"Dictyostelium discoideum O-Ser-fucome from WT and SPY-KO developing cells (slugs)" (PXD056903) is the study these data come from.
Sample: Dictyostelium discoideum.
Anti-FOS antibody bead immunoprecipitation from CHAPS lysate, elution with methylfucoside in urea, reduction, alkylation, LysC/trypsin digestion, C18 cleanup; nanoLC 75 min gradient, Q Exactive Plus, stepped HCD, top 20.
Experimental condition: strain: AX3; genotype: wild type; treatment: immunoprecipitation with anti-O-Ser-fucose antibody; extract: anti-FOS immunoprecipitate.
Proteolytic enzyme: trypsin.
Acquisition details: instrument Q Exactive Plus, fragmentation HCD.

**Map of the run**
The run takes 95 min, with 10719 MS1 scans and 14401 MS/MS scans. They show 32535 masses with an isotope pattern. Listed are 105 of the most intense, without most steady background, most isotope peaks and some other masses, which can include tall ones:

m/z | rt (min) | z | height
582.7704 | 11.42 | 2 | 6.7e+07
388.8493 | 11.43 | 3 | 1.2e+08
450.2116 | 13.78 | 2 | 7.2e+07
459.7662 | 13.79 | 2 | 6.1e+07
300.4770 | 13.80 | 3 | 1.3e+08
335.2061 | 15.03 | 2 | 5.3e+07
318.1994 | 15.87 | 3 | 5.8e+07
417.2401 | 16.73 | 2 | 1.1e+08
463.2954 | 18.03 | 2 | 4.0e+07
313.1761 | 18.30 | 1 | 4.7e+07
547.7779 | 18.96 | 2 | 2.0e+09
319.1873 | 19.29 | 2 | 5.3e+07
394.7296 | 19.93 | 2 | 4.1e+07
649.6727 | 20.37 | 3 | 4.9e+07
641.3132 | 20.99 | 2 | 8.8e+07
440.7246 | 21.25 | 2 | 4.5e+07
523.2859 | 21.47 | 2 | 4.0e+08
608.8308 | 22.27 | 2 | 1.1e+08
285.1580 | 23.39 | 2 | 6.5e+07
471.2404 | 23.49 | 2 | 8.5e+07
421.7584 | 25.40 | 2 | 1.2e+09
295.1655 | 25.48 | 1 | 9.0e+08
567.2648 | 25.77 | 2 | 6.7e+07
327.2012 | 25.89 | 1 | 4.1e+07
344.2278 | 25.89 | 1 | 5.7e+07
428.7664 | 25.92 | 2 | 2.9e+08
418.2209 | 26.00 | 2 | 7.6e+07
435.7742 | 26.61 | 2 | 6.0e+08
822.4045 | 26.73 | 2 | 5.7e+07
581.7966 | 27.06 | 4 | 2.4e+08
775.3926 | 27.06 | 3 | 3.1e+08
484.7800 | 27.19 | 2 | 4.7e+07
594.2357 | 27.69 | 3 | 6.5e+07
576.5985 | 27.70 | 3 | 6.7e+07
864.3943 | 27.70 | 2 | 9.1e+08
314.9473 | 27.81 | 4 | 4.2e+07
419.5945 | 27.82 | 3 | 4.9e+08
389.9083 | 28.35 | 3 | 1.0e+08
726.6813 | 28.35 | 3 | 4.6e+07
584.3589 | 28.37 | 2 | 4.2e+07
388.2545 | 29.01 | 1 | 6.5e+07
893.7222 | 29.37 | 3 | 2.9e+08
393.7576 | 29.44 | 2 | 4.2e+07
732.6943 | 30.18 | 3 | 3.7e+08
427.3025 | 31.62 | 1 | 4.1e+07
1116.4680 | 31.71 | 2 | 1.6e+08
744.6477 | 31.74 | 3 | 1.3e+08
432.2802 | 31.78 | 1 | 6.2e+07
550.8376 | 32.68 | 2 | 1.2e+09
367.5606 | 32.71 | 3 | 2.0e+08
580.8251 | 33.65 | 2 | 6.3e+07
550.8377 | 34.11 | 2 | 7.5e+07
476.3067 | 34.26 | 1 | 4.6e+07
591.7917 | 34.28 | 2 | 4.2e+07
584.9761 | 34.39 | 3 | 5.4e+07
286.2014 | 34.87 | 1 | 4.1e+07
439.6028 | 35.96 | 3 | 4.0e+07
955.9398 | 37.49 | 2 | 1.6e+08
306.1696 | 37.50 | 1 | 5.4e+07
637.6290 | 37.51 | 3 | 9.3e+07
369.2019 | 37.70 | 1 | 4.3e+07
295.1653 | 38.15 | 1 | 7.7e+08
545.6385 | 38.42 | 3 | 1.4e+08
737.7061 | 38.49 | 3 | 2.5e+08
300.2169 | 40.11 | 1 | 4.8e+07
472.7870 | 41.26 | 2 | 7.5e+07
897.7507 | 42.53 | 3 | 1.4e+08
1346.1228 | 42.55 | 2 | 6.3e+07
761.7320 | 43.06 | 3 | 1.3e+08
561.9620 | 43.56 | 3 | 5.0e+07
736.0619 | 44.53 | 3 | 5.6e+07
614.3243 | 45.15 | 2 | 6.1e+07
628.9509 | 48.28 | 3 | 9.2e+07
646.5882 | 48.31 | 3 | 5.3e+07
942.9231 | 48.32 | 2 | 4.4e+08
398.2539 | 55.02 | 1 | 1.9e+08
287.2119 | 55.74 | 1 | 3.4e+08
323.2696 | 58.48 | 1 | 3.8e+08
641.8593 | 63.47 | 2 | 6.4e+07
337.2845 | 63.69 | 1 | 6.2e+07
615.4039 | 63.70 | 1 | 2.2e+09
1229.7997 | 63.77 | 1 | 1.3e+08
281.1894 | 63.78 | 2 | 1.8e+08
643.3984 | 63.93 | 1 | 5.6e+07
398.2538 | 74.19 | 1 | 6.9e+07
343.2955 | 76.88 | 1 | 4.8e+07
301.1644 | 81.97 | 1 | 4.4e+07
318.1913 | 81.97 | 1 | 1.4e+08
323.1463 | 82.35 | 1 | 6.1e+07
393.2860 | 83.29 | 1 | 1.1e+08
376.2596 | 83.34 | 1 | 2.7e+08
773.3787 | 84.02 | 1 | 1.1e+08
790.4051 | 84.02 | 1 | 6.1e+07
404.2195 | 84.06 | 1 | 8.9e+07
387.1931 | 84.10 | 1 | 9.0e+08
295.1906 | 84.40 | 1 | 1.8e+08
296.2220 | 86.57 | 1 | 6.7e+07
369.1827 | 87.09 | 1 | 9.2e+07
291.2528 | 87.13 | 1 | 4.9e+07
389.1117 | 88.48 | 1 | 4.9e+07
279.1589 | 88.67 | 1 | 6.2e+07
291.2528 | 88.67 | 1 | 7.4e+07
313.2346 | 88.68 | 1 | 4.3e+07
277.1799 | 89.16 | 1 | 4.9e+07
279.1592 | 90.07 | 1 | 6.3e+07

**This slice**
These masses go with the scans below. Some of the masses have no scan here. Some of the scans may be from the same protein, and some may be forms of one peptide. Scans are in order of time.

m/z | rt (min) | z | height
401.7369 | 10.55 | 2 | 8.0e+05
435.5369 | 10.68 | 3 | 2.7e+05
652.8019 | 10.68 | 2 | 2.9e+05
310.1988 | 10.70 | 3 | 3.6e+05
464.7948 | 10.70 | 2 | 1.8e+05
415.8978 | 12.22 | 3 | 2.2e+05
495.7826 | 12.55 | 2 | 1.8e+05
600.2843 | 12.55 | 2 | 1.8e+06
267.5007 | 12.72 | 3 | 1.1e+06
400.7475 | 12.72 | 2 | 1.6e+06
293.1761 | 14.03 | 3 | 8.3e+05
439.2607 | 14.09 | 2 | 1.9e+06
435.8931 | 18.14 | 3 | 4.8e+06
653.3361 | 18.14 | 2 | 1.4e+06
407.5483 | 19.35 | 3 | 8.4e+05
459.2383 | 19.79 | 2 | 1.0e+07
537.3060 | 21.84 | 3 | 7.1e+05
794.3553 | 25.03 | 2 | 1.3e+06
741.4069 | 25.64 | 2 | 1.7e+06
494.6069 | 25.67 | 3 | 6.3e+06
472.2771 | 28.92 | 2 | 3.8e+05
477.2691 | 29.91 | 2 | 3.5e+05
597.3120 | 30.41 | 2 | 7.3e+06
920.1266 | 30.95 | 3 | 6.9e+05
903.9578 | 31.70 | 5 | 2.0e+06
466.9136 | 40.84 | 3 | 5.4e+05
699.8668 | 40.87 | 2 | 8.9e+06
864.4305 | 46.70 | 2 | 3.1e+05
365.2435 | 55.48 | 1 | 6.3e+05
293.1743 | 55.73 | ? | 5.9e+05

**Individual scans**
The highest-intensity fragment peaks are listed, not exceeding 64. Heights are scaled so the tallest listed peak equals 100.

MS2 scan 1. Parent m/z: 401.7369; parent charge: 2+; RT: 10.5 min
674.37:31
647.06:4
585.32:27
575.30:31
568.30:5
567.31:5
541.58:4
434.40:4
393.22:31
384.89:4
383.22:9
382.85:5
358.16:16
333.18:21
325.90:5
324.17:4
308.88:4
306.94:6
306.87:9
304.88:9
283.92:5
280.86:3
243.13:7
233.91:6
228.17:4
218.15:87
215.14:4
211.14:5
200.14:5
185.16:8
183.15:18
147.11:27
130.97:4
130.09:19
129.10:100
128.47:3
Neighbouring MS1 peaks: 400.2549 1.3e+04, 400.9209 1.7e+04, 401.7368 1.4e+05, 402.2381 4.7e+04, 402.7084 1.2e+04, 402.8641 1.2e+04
Explained peaks:
m/z 147.11: y1 +K
m/z 218.15: y2 +A
m/z 333.18: y3 +D
m/z 575.30: y5 +LE
m/z 674.37: y6 +V
m/z 228.17: b2 +KV
m/z 585.32: b5 +LED
m/z 129.10: y1-H2O
m/z 130.09: y1-NH3
m/z 200.14: y2-H2O
m/z 211.14: b2-NH3
m/z 568.30: b5-NH3
m/z 393.22: precursor-NH3 2+
m/z 215.14: int. LE-CO
m/z 243.13: int. LE
m/z 358.16: int. LED
Candidates:
- KVLEDAK [high]
From: Luminal-binding protein 2 (bip2, Q8T869)

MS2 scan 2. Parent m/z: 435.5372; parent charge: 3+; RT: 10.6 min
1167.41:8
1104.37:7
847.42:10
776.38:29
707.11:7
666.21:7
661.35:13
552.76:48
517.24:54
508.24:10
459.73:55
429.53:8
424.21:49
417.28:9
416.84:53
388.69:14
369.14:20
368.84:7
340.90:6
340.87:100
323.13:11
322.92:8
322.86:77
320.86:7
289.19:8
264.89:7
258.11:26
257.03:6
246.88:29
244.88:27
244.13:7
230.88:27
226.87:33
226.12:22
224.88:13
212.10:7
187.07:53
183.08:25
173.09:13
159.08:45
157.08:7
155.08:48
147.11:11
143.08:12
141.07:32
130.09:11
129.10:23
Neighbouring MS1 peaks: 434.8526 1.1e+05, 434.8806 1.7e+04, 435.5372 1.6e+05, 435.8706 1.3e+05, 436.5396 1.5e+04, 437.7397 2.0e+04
Explained peaks:
m/z 147.11: y1 +K
m/z 289.19: y3 +AA
m/z 417.28: y4 +K
m/z 661.35: y6 +ED
m/z 776.38: y7 +D
m/z 388.69: y7 2+
m/z 847.42: y8 +A
m/z 424.21: y8 2+
m/z 459.73: y9 2+ +A
m/z 517.24: y10 2+ +D
m/z 552.76: y11 2+ +A
m/z 368.84: y11 3+
m/z 129.10: y1-H2O
m/z 130.09: y1-NH3
m/z 508.24: y10-H2O 2+
m/z 183.08: b2-H2O
m/z 369.14: b4-H2O
m/z 173.09: a2
m/z 244.13: a3
m/z 429.53: precursor-H2O 3+
m/z 258.11: int. AAD
Candidates:
- EAADAADEDKAAK [high]
From: Luminal-binding protein 2 (bip2, Q8T869)

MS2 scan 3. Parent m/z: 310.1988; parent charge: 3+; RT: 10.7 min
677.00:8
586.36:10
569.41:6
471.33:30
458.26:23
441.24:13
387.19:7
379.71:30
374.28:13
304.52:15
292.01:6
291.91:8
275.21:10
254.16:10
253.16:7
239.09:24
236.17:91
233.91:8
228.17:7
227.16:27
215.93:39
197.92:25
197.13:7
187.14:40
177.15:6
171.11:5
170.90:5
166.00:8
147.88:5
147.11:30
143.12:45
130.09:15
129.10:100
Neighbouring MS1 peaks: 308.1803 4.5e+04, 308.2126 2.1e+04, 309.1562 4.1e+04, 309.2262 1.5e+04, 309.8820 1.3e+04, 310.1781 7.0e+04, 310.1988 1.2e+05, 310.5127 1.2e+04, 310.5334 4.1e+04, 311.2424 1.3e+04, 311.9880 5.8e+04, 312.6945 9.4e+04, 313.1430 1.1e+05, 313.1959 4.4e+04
Explained peaks:
m/z 147.11: y1 +K
m/z 275.21: y2 +K
m/z 374.28: y3 +V
m/z 471.33: y4 +P
m/z 236.17: y4 2+
m/z 586.36: y5 +D
m/z 458.26: b4
m/z 129.10: y1-H2O
m/z 130.09: y1-NH3
m/z 441.24: b4-NH3
m/z 304.52: precursor-NH3 3+
Candidates:
- KTLDPVKK [high]
From: Luminal-binding protein 2 (bip2, Q8T869)

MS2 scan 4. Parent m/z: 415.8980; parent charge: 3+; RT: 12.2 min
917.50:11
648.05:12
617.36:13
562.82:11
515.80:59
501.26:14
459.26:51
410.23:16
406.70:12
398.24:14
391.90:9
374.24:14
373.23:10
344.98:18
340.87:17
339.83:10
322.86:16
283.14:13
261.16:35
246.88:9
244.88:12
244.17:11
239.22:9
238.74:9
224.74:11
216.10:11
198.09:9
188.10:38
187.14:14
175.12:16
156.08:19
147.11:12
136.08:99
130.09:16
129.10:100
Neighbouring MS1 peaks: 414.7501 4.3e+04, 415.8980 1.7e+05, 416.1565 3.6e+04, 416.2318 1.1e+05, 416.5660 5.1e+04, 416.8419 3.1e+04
Explained peaks:
m/z 147.11: y1 +K
m/z 261.16: y3 +GG
m/z 374.24: y4 +I
m/z 617.36: y6 +DK
m/z 373.23: y7 2+ +K
m/z 917.50: y9 +GD
m/z 459.26: y9 2+
m/z 515.80: y10 2+ +I
m/z 216.10: b2 +NT
m/z 129.10: y1-H2O
m/z 130.09: y1-NH3
m/z 198.09: b2-H2O
m/z 188.10: a2
Candidates:
- NTIGDKDKIGGK [high]
From: Luminal-binding protein 2 (bip2, Q8T869)

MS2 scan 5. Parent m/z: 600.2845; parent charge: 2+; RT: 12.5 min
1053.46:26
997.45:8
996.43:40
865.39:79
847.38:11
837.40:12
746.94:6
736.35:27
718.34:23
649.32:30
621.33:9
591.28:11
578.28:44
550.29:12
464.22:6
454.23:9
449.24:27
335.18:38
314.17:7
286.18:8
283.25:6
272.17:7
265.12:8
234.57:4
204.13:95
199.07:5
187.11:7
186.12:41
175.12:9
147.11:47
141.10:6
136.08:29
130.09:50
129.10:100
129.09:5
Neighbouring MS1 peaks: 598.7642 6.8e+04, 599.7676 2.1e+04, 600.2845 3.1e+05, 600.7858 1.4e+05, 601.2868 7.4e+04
Explained peaks: nothing assigned
Candidates: none found

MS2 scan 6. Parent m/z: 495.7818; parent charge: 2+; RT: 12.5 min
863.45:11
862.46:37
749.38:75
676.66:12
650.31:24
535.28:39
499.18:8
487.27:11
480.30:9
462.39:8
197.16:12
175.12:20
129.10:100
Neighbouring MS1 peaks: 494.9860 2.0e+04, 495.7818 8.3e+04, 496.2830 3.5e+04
Explained peaks:
m/z 175.12: y1 +R
m/z 535.28: y5
m/z 650.31: y6 +D
m/z 749.38: y7 +V
m/z 862.46: y8 +I
m/z 487.27: precursor-NH3 2+
Candidates:
- KIVDTSTAR [high]
From: Ras-related protein Rab-1B (rab1B, P34140)

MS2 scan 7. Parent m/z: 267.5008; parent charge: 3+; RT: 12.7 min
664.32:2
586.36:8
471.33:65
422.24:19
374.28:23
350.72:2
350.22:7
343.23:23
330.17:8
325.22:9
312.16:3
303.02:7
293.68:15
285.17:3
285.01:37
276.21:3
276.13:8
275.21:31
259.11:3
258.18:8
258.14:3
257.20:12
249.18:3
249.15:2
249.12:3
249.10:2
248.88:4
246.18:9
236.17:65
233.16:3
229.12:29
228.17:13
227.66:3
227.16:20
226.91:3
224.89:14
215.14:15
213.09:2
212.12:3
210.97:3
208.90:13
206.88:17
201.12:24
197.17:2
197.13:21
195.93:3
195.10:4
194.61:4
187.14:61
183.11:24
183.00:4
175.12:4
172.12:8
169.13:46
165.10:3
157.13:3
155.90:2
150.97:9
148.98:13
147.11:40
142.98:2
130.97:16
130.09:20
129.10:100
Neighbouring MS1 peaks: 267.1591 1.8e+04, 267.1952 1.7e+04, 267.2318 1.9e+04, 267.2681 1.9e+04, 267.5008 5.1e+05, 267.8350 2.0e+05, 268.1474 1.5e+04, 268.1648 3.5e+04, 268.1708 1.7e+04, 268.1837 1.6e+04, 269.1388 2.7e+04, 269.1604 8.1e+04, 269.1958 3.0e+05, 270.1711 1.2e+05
Compared with scan 3, the neutral mass is about 128.09 Da lighter. Recurring here: scan 3's y1, y2, y3, y4, y4 2+ and y5. Shifted by that mass: that scan's b4 to 330.17 (b3 here).
Explained peaks:
m/z 147.11: y1 +K
m/z 275.21: y2 +K
m/z 374.28: y3 +V
m/z 471.33: y4 +P
m/z 236.17: y4 2+
m/z 586.36: y5 +D
m/z 293.68: y5 2+
m/z 350.22: y6 2+ +L
m/z 215.14: b2 +TL
m/z 330.17: b3 +D
m/z 129.10: y1-H2O
m/z 130.09: y1-NH3
m/z 257.20: y2-H2O
m/z 258.18: y2-NH3
m/z 227.66: y4-NH3 2+
m/z 285.17: y5-NH3 2+
m/z 197.13: b2-H2O
m/z 312.16: b3-H2O
m/z 187.14: a2
m/z 201.12: int. LD-CO
m/z 213.09: int. DP
m/z 228.17: int. VK
m/z 229.12: int. LD
m/z 325.22: int. PVK
Candidates:
- TLDPVKK [high]
From: Luminal-binding protein 2 (bip2, Q8T869)

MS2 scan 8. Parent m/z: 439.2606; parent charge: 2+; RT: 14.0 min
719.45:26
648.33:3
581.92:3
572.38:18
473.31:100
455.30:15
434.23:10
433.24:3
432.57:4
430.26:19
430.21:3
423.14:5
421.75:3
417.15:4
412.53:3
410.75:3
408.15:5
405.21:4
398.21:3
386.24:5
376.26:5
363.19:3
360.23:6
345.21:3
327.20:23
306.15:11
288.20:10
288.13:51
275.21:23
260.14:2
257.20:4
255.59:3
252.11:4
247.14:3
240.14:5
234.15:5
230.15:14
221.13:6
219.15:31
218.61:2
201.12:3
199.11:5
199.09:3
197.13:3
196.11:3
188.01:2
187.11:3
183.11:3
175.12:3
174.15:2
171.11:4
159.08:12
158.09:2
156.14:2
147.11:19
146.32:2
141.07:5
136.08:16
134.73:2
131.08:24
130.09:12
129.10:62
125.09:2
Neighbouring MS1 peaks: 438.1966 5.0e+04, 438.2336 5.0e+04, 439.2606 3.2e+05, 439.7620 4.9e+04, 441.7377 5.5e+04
Explained peaks:
m/z 147.11: y1 +K
m/z 275.21: y2 +K
m/z 376.26: y3 +T
m/z 473.31: y4 +P
m/z 572.38: y5 +V
m/z 719.45: y6 +F
m/z 360.23: y6 2+
m/z 410.75: y7 2+ +T
m/z 159.08: b2 +GT
m/z 306.15: b3 +F
m/z 405.21: b4 +V
m/z 129.10: y1-H2O
m/z 130.09: y1-NH3
m/z 257.20: y2-H2O
m/z 455.30: y4-H2O
m/z 141.07: b2-H2O
m/z 288.13: b3-H2O
m/z 131.08: a2
m/z 430.26: precursor-H2O 2+
m/z 171.11: int. PT-CO
m/z 197.13: int. VP
m/z 199.11: int. PT
m/z 219.15: int. FV-CO
m/z 230.15: int. TK
m/z 247.14: int. FV
m/z 327.20: int. PTK
Candidates:
- GTFVPTKK [high]
From: Luminal-binding protein 2 (bip2, Q8T869)

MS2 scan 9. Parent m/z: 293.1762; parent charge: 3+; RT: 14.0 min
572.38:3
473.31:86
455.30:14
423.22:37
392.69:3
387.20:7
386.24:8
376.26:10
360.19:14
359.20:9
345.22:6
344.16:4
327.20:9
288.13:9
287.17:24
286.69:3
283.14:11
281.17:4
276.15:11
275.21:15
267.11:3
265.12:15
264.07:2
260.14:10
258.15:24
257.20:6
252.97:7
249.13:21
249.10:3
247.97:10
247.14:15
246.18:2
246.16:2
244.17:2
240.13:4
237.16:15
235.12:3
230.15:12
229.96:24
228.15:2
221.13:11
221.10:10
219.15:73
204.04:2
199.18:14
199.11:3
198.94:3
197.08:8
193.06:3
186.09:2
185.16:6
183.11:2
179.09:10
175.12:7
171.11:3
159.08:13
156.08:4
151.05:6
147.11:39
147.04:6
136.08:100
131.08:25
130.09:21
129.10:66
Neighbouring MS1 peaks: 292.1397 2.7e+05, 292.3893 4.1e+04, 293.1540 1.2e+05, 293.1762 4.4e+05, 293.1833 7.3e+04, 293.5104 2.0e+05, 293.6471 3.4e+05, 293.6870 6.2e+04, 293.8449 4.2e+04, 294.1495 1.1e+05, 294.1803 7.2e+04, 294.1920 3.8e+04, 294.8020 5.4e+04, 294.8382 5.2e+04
Same neutral mass as scan 8, at another charge and at about the same time. The peaks in common include that scan's b2, y1, y2, y3, y4 and y5.
Explained peaks:
m/z 147.11: y1 +K
m/z 275.21: y2 +K
m/z 376.26: y3 +T
m/z 473.31: y4 +P
m/z 237.16: y4 2+
m/z 572.38: y5 +V
m/z 286.69: y5 2+
m/z 159.08: b2 +GT
m/z 129.10: y1-H2O
m/z 130.09: y1-NH3
m/z 257.20: y2-H2O
m/z 455.30: y4-H2O
m/z 228.15: y4-H2O 2+
m/z 288.13: b3-H2O
m/z 387.20: b4-H2O
m/z 131.08: a2
m/z 287.17: precursor-H2O 3+
m/z 327.20: int. PTK
Candidates:
- GTFVPTKK [high]
From: Luminal-binding protein 2 (bip2, Q8T869)

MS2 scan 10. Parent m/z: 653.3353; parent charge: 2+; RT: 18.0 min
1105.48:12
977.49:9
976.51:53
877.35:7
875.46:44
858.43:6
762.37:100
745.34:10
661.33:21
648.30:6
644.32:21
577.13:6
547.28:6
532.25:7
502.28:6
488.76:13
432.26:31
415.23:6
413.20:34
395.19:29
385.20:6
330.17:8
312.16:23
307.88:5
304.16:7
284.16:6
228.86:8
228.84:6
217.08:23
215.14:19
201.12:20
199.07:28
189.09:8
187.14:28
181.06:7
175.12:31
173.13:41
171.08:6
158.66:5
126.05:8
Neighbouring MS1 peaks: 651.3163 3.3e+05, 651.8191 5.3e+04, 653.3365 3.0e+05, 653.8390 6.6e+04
Explained peaks:
m/z 175.12: y1 +R
m/z 304.16: y2 +E
m/z 432.26: y3 +K
m/z 547.28: y4 +D
m/z 661.33: y5 +N
m/z 762.37: y6 +T
m/z 875.46: y7 +I
m/z 976.51: y8 +T
m/z 488.76: y8 2+
m/z 217.08: b2 +ES
m/z 330.17: b3 +I
m/z 415.23: y3-NH3
m/z 745.34: y6-NH3
m/z 858.43: y7-NH3
m/z 199.07: b2-H2O
m/z 312.16: b3-H2O
m/z 413.20: b4-H2O
m/z 189.09: a2
m/z 644.32: precursor-H2O 2+
m/z 173.13: int. SI-CO
m/z 187.14: int. IT-CO
m/z 201.12: int. SI
m/z 215.14: int. IT
Candidates:
- ESITITNDKER [high]
From: Luminal-binding protein 2 (bip2, Q8T869)

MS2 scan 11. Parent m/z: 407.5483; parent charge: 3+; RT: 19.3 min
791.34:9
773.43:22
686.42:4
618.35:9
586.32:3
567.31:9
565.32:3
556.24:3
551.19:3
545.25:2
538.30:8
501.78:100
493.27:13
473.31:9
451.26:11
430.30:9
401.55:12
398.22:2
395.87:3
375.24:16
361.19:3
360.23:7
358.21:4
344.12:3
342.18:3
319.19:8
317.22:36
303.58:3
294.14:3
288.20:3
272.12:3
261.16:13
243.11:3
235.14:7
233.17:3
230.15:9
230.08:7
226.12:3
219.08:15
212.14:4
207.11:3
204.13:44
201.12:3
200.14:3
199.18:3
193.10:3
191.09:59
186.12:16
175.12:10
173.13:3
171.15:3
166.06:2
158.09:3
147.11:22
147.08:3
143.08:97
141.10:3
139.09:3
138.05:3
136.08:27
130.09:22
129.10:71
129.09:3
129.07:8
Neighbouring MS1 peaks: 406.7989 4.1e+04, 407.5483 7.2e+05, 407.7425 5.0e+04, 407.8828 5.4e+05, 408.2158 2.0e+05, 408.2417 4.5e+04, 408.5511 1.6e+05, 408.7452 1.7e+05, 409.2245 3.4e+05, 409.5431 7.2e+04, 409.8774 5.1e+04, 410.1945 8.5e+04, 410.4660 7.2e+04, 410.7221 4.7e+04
Explained peaks:
m/z 147.11: y1 +K
m/z 204.13: y2 +G
m/z 317.22: y3 +L
m/z 430.30: y4 +L
m/z 773.43: y7 +DNN
m/z 451.26: y8 2+ +K
m/z 501.78: y9 2+ +T
m/z 567.31: y10 2+ +M
m/z 219.08: b2 +SM
m/z 791.34: b7
m/z 129.10: y1-H2O
m/z 130.09: y1-NH3
m/z 186.12: y2-H2O
m/z 493.27: y9-NH3 2+
m/z 191.09: a2
m/z 401.55: precursor-H2O 3+
m/z 212.14: int. TK-H2O
m/z 230.08: int. DN
m/z 230.15: int. TK
m/z 342.18: int. NNL
m/z 344.12: int. DNN
Candidates:
- SMTKDNNLLGK [fairly high]
From: Luminal-binding protein 2 (bip2, Q8T869)

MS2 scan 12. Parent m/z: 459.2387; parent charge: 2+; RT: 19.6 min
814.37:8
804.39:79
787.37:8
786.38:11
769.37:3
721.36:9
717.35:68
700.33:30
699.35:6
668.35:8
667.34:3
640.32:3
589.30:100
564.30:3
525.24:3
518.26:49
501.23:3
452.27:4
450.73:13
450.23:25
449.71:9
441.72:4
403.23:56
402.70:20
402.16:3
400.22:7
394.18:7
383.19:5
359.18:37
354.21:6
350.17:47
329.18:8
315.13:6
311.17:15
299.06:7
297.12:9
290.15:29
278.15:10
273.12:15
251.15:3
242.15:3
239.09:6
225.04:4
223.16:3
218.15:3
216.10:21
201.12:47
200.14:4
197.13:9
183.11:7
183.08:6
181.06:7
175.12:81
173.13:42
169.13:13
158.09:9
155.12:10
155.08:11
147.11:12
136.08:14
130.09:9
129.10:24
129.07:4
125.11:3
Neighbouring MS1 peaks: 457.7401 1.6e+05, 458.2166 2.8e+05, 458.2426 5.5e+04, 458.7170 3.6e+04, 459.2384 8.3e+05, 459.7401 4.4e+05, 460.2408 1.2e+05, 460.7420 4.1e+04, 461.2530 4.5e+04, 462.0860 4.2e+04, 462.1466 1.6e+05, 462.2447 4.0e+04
Explained peaks:
m/z 175.12: y1 +R
m/z 290.15: y2 +D
m/z 403.23: y3 +I
m/z 518.26: y4 +D
m/z 589.30: y5 +A
m/z 717.35: y6 +Q
m/z 359.18: y6 2+
m/z 804.39: y7 +S
m/z 402.70: y7 2+
m/z 201.12: b2 +LS
m/z 329.18: b3 +Q
m/z 400.22: b4 +A
m/z 158.09: y1-NH3
m/z 273.12: y2-NH3
m/z 501.23: y4-NH3
m/z 699.35: y6-H2O
m/z 700.33: y6-NH3
m/z 350.17: y6-H2O 2+
m/z 394.18: y7-NH3 2+
m/z 183.11: b2-H2O
m/z 311.17: b3-H2O
m/z 383.19: b4-NH3
m/z 173.13: a2
m/z 450.23: precursor-H2O 2+
m/z 450.73: precursor-NH3 2+
m/z 216.10: int. SQ
m/z 315.13: int. QAD
m/z 402.16: int. SQAD
Candidates:
- LSQADIDR [high]
From: Luminal-binding protein 2 (bip2, Q8T869)

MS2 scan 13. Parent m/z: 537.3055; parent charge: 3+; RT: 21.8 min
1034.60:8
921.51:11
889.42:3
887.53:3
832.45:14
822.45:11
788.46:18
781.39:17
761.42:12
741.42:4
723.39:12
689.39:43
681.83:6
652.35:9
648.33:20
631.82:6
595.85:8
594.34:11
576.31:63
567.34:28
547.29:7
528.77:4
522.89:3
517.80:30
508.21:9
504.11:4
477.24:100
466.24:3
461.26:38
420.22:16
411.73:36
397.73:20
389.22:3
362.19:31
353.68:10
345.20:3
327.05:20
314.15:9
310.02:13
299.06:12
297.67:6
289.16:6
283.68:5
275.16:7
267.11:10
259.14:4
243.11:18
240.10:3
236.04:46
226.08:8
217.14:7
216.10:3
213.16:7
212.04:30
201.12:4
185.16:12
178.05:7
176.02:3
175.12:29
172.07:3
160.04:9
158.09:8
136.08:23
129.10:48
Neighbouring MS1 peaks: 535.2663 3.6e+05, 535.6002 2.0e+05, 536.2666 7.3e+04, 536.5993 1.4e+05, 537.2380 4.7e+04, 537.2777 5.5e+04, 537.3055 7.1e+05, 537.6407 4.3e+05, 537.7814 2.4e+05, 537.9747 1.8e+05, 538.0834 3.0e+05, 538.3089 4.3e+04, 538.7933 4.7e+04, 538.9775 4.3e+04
Explained peaks:
m/z 175.12: y1 +R
m/z 420.22: y4 +GST
m/z 477.24: y5 +G
m/z 576.31: y6 +V
m/z 689.39: y7 +L
m/z 345.20: y7 2+
m/z 788.46: y8 +V
m/z 887.53: y9 +V
m/z 741.42: y14 2+
m/z 594.34: b5
m/z 297.67: b5 2+
m/z 723.39: b6 +E
m/z 362.19: b6 2+
m/z 822.45: b7 +V
m/z 411.73: b7 2+
m/z 921.51: b8 +V
m/z 461.26: b8 2+
m/z 1034.60: b9 +L
m/z 517.80: b9 2+
m/z 567.34: b10 2+ +V
m/z 595.85: b11 2+ +G
m/z 158.09: y1-NH3
m/z 259.14: y2-NH3
m/z 289.16: b5-NH3 2+
m/z 353.68: b6-NH3 2+
m/z 185.16: int. VL-CO
m/z 213.16: int. VL
m/z 216.10: int. SQ
m/z 267.11: int. HE
m/z 466.24: int. SQIH
Candidates:
- KSQIHEVVLVGGSTR [high]
From: Luminal-binding protein 2 (bip2, Q8T869)

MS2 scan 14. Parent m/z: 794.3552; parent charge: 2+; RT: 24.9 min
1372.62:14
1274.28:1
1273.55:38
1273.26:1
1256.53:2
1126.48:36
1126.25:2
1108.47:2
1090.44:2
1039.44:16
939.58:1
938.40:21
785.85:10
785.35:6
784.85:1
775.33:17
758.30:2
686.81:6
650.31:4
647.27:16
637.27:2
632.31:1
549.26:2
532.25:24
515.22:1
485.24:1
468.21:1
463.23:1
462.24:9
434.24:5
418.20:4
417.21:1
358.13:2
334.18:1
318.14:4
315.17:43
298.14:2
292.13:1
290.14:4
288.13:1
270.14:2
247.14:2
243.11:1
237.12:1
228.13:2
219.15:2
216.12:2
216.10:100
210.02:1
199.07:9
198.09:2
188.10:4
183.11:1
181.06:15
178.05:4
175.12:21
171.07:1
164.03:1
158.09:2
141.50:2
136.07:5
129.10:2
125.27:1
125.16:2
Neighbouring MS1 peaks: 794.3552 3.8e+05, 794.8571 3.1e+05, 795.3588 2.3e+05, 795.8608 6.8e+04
Explained peaks:
m/z 175.12: y1 +R
m/z 290.14: y2 +D
m/z 418.20: y3 +Q
m/z 532.25: y4 +N
m/z 647.27: y5 +D
m/z 775.33: y6 +Q
m/z 938.40: y7 +Y
m/z 1039.44: y8 +T
m/z 1126.48: y9 +S
m/z 1273.55: y10 +F
m/z 637.27: y10 2+
m/z 1372.62: y11 +V
m/z 686.81: y11 2+
m/z 216.10: b2 +SQ
m/z 315.17: b3 +V
m/z 462.24: b4 +F
m/z 549.26: b5 +S
m/z 650.31: b6 +T
m/z 158.09: y1-NH3
m/z 515.22: y4-NH3
m/z 758.30: y6-NH3
m/z 1108.47: y9-H2O
m/z 1256.53: y10-NH3
m/z 198.09: b2-H2O
m/z 199.07: b2-NH3
m/z 298.14: b3-NH3
m/z 632.31: b6-H2O
m/z 188.10: a2
m/z 434.24: a4
m/z 785.35: precursor-H2O 2+
m/z 785.85: precursor-NH3 2+
m/z 219.15: int. VF-CO
m/z 228.13: int. QV
m/z 243.11: int. NQ
m/z 247.14: int. VF
m/z 334.18: int. VFS
m/z 358.13: int. QDN
m/z 136.07: imm(Y)
Candidates:
- SQVFSTYQDNQDR [high]
From: Luminal-binding protein 2 (bip2, Q8T869)

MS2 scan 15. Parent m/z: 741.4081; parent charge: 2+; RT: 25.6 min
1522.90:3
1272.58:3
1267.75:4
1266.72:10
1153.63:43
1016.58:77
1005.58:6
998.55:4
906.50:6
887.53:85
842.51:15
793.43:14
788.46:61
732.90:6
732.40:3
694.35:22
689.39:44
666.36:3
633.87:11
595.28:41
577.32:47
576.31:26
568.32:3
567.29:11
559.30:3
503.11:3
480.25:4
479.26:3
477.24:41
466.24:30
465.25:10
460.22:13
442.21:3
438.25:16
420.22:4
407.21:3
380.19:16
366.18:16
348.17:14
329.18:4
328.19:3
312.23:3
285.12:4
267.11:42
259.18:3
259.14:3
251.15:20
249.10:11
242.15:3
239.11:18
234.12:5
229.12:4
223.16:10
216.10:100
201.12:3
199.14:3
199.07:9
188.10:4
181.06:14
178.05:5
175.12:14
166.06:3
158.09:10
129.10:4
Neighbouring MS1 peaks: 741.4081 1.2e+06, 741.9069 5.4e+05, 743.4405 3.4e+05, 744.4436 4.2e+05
Against scan 13, the neutral mass is about 128.09 Da lighter. Shared peaks include scan 13's y1, y4, y5, y6, y7, y8 and y9. Moved by the same mass: scan 13's b5 to 466.24 (b4 here), b6 to 595.28 (b5 here), b7 to 694.35 (b6 here), b8 to 793.43 (b7 here), b9 to 906.50 (b8 here).
Explained peaks:
m/z 175.12: y1 +R
m/z 420.22: y4 +GST
m/z 477.24: y5 +G
m/z 576.31: y6 +V
m/z 689.39: y7 +L
m/z 788.46: y8 +V
m/z 887.53: y9 +V
m/z 1016.58: y10 +E
m/z 1153.63: y11 +H
m/z 577.32: y11 2+
m/z 1266.72: y12 +I
m/z 633.87: y12 2+
m/z 216.10: b2 +SQ
m/z 329.18: b3 +I
m/z 466.24: b4 +H
m/z 595.28: b5 +E
m/z 694.35: b6 +V
m/z 793.43: b7 +V
m/z 906.50: b8 +L
m/z 1005.58: b9 +V
m/z 158.09: y1-NH3
m/z 259.14: y2-NH3
m/z 460.22: y5-NH3
m/z 998.55: y10-H2O
m/z 568.32: y11-H2O 2+
m/z 199.07: b2-NH3
m/z 188.10: a2
m/z 438.25: a4
m/z 567.29: a5
m/z 666.36: a6
m/z 732.40: precursor-H2O 2+
m/z 732.90: precursor-NH3 2+
m/z 199.14: int. VV
m/z 201.12: int. EV-CO
m/z 223.16: int. IH-CO
m/z 229.12: int. EV
m/z 239.11: int. HE-CO
m/z 242.15: int. QI
m/z 249.10: int. HE-H2O
m/z 251.15: int. IH
m/z 267.11: int. HE
m/z 312.23: int. VVL
m/z 328.19: int. EVV
m/z 348.17: int. HEV-H2O
m/z 366.18: int. HEV
m/z 380.19: int. IHE
m/z 465.25: int. HEVV
Candidates:
- SQIHEVVLVGGSTR [high]
From: Luminal-binding protein 2 (bip2, Q8T869)

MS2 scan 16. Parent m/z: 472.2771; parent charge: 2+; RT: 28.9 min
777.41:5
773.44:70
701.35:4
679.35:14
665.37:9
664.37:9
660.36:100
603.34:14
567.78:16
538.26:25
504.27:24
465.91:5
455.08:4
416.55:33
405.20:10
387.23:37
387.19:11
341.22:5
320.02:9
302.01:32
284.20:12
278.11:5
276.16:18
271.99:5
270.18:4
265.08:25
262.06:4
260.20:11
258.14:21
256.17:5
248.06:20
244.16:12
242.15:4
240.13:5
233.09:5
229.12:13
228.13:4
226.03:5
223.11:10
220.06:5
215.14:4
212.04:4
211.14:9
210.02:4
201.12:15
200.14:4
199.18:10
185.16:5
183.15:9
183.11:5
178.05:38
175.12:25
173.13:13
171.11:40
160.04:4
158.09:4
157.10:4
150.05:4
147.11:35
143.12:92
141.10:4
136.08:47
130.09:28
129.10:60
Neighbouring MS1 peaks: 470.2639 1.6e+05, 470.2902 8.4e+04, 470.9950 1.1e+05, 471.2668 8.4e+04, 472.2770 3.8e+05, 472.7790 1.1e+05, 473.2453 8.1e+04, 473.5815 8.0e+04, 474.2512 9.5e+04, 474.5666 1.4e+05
Explained peaks:
m/z 147.11: y1 +K
m/z 276.16: y2 +E
m/z 405.20: y3 +E
m/z 504.27: y4 +V
m/z 603.34: y5 +V
m/z 660.36: y6 +G
m/z 773.44: y7 +I
m/z 387.23: y7 2+
m/z 171.11: b2 +GI
m/z 284.20: b3 +I
m/z 341.22: b4 +G
m/z 129.10: y1-H2O
m/z 130.09: y1-NH3
m/z 258.14: y2-H2O
m/z 387.19: y3-H2O
m/z 143.12: a2
m/z 157.10: int. GV
m/z 201.12: int. VE-CO
m/z 229.12: int. VE
m/z 256.17: int. GVV
m/z 270.18: int. IGV
Candidates:
- GIIGVVEEK [high]
From: PHD zinc finger-containing protein (DDB_G0282427, Q54SJ6)

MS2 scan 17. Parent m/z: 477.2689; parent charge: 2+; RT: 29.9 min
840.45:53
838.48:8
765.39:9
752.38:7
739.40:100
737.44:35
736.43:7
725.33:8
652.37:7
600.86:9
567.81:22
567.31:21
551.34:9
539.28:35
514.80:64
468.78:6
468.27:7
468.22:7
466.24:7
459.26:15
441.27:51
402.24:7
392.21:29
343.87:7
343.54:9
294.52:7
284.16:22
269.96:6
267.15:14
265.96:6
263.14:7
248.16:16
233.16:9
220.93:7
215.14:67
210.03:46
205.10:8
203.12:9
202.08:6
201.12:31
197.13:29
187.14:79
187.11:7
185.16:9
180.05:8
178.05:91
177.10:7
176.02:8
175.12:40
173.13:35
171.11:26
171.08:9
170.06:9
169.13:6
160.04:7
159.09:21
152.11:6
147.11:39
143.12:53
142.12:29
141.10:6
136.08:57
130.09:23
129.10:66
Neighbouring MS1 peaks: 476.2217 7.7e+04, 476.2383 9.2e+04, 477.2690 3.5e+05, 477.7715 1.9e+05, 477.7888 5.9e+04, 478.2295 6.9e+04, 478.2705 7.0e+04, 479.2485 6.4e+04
Explained peaks:
m/z 147.11: y1 +K
m/z 248.16: y2 +T
m/z 392.21: y4 +GS
m/z 539.28: y5 +F
m/z 652.37: y6 +L
m/z 739.40: y7 +S
m/z 840.45: y8 +T
m/z 215.14: b2 +IT
m/z 129.10: y1-H2O
m/z 130.09: y1-NH3
m/z 197.13: b2-H2O
m/z 284.16: b3-H2O
m/z 187.14: a2
Candidates:
- ITSLFGSTK [high]
From: Biogenesis of lysosome-related organelles complex 1 subunit 7 (DDB_G0283001, Q54RP3)

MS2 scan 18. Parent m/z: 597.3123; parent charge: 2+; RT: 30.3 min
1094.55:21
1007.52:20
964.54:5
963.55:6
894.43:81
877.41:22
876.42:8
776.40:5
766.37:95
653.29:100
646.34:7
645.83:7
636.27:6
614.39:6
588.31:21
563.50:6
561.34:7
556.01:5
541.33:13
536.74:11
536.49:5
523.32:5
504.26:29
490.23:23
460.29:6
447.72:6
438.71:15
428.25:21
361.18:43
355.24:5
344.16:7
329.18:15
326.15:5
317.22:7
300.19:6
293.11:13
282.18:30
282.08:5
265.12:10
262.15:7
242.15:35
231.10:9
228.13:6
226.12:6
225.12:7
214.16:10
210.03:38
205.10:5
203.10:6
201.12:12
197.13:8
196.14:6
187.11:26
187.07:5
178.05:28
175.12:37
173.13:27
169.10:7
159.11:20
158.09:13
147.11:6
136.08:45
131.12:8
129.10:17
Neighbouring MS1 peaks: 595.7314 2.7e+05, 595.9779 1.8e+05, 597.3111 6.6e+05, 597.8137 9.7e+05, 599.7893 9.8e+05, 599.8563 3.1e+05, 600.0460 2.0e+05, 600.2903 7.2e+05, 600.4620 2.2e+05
Explained peaks:
m/z 175.12: y1 +R
m/z 361.18: y3 +GE
m/z 490.23: y4 +E
m/z 653.29: y5 +Y
m/z 766.37: y6 +I
m/z 894.43: y7 +Q
m/z 447.72: y7 2+
m/z 1007.52: y8 +I
m/z 504.26: y8 2+
m/z 1094.55: y9 +S
m/z 187.11: b2 +VS
m/z 300.19: b3 +I
m/z 428.25: b4 +Q
m/z 541.33: b5 +I
m/z 158.09: y1-NH3
m/z 344.16: y3-NH3
m/z 636.27: y5-NH3
m/z 876.42: y7-H2O
m/z 877.41: y7-NH3
m/z 438.71: y7-H2O 2+
m/z 169.10: b2-H2O
m/z 282.18: b3-H2O
m/z 523.32: b5-H2O
m/z 159.11: a2
m/z 588.31: precursor-H2O 2+
m/z 173.13: int. SI-CO
m/z 187.07: int. EG
m/z 201.12: int. SI
m/z 214.16: int. IQ-CO
m/z 242.15: int. IQ
m/z 265.12: int. YE-CO
m/z 293.11: int. YE
m/z 329.18: int. SIQ
m/z 355.24: int. IQI
m/z 136.08: imm(Y)
Candidates:
- VSIQIYEGER [high]
From: Luminal-binding protein 2 (bip2, Q8T869)

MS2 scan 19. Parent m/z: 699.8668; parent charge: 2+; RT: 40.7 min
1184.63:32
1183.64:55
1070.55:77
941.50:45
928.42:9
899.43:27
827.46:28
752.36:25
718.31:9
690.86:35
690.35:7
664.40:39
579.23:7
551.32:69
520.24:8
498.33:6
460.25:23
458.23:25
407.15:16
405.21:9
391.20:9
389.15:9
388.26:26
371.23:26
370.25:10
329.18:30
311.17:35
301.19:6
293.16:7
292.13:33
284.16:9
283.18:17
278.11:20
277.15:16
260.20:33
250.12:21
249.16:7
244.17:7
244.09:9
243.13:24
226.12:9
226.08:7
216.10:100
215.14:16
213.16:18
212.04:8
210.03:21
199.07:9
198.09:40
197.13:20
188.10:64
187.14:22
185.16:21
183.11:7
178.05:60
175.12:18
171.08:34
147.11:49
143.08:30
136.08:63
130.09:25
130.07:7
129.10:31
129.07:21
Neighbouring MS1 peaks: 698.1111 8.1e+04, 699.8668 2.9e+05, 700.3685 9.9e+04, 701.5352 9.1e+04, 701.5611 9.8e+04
Explained peaks:
m/z 147.11: y1 +K
m/z 260.20: y2 +I
m/z 388.26: y3 +Q
m/z 551.32: y4 +Y
m/z 664.40: y5 +I
m/z 827.46: y6 +Y
m/z 941.50: y7 +N
m/z 1070.55: y8 +E
m/z 1183.64: y9 +L
m/z 216.10: b2 +NT
m/z 329.18: b3 +L
m/z 458.23: b4 +E
m/z 129.10: y1-H2O
m/z 130.09: y1-NH3
m/z 370.25: y3-H2O
m/z 371.23: y3-NH3
m/z 198.09: b2-H2O
m/z 199.07: b2-NH3
m/z 311.17: b3-H2O
m/z 718.31: b6-NH3
m/z 188.10: a2
m/z 301.19: a3
m/z 690.86: precursor-H2O 2+
m/z 187.14: int. TL-CO
m/z 197.13: int. TL-H2O
m/z 215.14: int. TL
m/z 226.08: int. EN-H2O
m/z 243.13: int. LE
m/z 244.09: int. EN
m/z 249.16: int. YI-CO
m/z 250.12: int. NY-CO
m/z 277.15: int. YI
m/z 278.11: int. NY
m/z 292.13: int. YQ
m/z 389.15: int. ENY-H2O
m/z 391.20: int. NYI
m/z 405.21: int. IYQ
m/z 407.15: int. ENY
m/z 520.24: int. LENY
m/z 136.08: imm(Y)
Candidates:
- NTLENYIYQIK [high]
From: Luminal-binding protein 2 (bip2, Q8T869)

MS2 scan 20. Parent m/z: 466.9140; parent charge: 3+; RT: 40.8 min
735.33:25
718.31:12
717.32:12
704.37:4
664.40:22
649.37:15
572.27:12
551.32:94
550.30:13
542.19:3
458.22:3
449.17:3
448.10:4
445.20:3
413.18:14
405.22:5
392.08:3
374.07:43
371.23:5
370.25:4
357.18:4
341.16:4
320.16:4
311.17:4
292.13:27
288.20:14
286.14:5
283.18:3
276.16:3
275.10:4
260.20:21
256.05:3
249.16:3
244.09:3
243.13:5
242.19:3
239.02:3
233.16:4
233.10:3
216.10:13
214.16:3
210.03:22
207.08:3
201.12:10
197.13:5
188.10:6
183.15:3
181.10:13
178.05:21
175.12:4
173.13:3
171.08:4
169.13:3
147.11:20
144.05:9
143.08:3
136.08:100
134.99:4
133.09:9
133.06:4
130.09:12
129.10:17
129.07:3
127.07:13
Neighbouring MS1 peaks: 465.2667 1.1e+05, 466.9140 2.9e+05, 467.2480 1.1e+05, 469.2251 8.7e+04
The same neutral mass as scan 19, in a different charge state and at about the same time. The peaks in common include that scan's b2, b4, y1, y2, y4 and y5.
Explained peaks:
m/z 147.11: y1 +K
m/z 260.20: y2 +I
m/z 551.32: y4 +YQ
m/z 276.16: y4 2+
m/z 664.40: y5 +I
m/z 216.10: b2 +NT
m/z 458.22: b4 +LE
m/z 572.27: b5 +N
m/z 735.33: b6 +Y
m/z 129.10: y1-H2O
m/z 130.09: y1-NH3
m/z 242.19: y2-H2O
m/z 371.23: y3-NH3
m/z 311.17: b3-H2O
m/z 717.32: b6-H2O
m/z 188.10: a2
m/z 243.13: int. LE
m/z 244.09: int. EN
m/z 292.13: int. YQ
m/z 357.18: int. LEN
m/z 405.22: int. IYQ
m/z 136.08: imm(Y)
Candidates:
- NTLENYIYQIK [high]
From: Luminal-binding protein 2 (bip2, Q8T869)

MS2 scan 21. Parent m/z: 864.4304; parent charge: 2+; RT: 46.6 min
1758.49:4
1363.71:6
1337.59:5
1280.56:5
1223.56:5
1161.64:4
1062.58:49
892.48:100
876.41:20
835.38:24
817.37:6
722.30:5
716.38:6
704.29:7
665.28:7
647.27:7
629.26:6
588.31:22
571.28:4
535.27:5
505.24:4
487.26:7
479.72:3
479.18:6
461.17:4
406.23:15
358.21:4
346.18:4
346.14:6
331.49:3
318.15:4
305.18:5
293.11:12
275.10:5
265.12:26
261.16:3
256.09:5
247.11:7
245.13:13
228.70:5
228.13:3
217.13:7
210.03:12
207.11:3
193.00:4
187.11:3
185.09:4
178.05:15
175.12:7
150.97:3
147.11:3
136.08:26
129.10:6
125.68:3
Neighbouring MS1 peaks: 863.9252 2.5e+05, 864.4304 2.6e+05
Explained peaks:
m/z 147.11: y1 +K
m/z 305.18: y3 +SA
m/z 406.23: y4 +T
m/z 535.27: y5 +E
m/z 892.48: y8 +PFL
m/z 1062.58: y10 +GI
m/z 1161.64: y11 +V
m/z 1363.71: y13 +DS
m/z 293.11: b2 +EY
m/z 479.18: b4 +AD
m/z 665.28: b6 +SV
m/z 722.30: b7 +G
m/z 835.38: b8 +I
m/z 129.10: y1-H2O
m/z 275.10: b2-H2O
m/z 346.14: b3-H2O
m/z 461.17: b4-H2O
m/z 647.27: b6-H2O
m/z 704.29: b7-H2O
m/z 817.37: b8-H2O
m/z 265.12: a2
m/z 187.11: int. SV
m/z 217.13: int. PF-CO
m/z 245.13: int. PF
m/z 261.16: int. FL
m/z 358.21: int. IPF
m/z 588.31: int. PFLET
m/z 136.08: imm(Y)
Candidates:
- EYADSVGIPFLETSAK isolated at M+1 [high]
From: Ras-related protein Rab-1B (rab1B, P34140)

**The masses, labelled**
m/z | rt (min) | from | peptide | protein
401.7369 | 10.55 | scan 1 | KVLEDAK | bip2
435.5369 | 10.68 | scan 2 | EAADAADEDKAAK | bip2
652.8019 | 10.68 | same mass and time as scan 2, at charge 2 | EAADAADEDKAAK | bip2
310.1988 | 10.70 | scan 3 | KTLDPVKK | bip2
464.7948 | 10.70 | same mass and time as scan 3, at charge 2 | KTLDPVKK | bip2
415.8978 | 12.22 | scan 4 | NTIGDKDKIGGK | bip2
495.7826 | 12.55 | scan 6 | KIVDTSTAR | rab1B
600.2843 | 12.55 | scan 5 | unassigned | -
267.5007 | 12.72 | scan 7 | TLDPVKK | bip2
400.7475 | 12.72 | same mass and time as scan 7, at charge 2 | TLDPVKK | bip2
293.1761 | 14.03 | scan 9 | GTFVPTKK | bip2
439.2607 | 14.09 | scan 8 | GTFVPTKK | bip2
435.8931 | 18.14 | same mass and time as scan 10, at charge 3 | ESITITNDKER | bip2
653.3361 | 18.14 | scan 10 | ESITITNDKER | bip2
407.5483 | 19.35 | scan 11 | SMTKDNNLLGK | bip2
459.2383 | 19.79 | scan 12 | LSQADIDR | bip2
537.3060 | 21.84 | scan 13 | KSQIHEVVLVGGSTR | bip2
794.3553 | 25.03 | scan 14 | SQVFSTYQDNQDR | bip2
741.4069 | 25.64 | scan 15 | SQIHEVVLVGGSTR | bip2
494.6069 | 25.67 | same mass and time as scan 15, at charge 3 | SQIHEVVLVGGSTR | bip2
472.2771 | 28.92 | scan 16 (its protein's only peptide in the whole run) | GIIGVVEEK | PHD zinc finger-containing protein (Q54SJ6) (rests on one peptide)
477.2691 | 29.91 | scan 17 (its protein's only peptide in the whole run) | ITSLFGSTK | Biogenesis of lysosome-related organelles complex 1 subunit 7 (Q54RP3) (rests on one peptide)
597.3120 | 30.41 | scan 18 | VSIQIYEGER | bip2
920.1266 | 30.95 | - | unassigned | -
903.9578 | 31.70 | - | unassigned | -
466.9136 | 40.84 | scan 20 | NTLENYIYQIK | bip2
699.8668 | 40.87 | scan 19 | NTLENYIYQIK | bip2
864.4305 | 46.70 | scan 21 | EYADSVGIPFLETSAK isolated at M+1 | rab1B
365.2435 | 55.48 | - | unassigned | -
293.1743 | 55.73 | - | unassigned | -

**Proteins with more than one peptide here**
- Scans 1, 2, 3, 4, 7, 8, 9, 10, 11, 12, 13, 14, 15, 18, 19 and 20: 14 peptides of Luminal-binding protein 2 (bip2, Q8T869). These scans cover residues 340-353, 356-370, 443-484, 525-543, 547-559 and 566-588 of its 658 residues.
- Scans 6 and 21: 2 peptides of Ras-related protein Rab-1B (rab1B, P34140). These scans cover residues 129-153 of its 206 residues.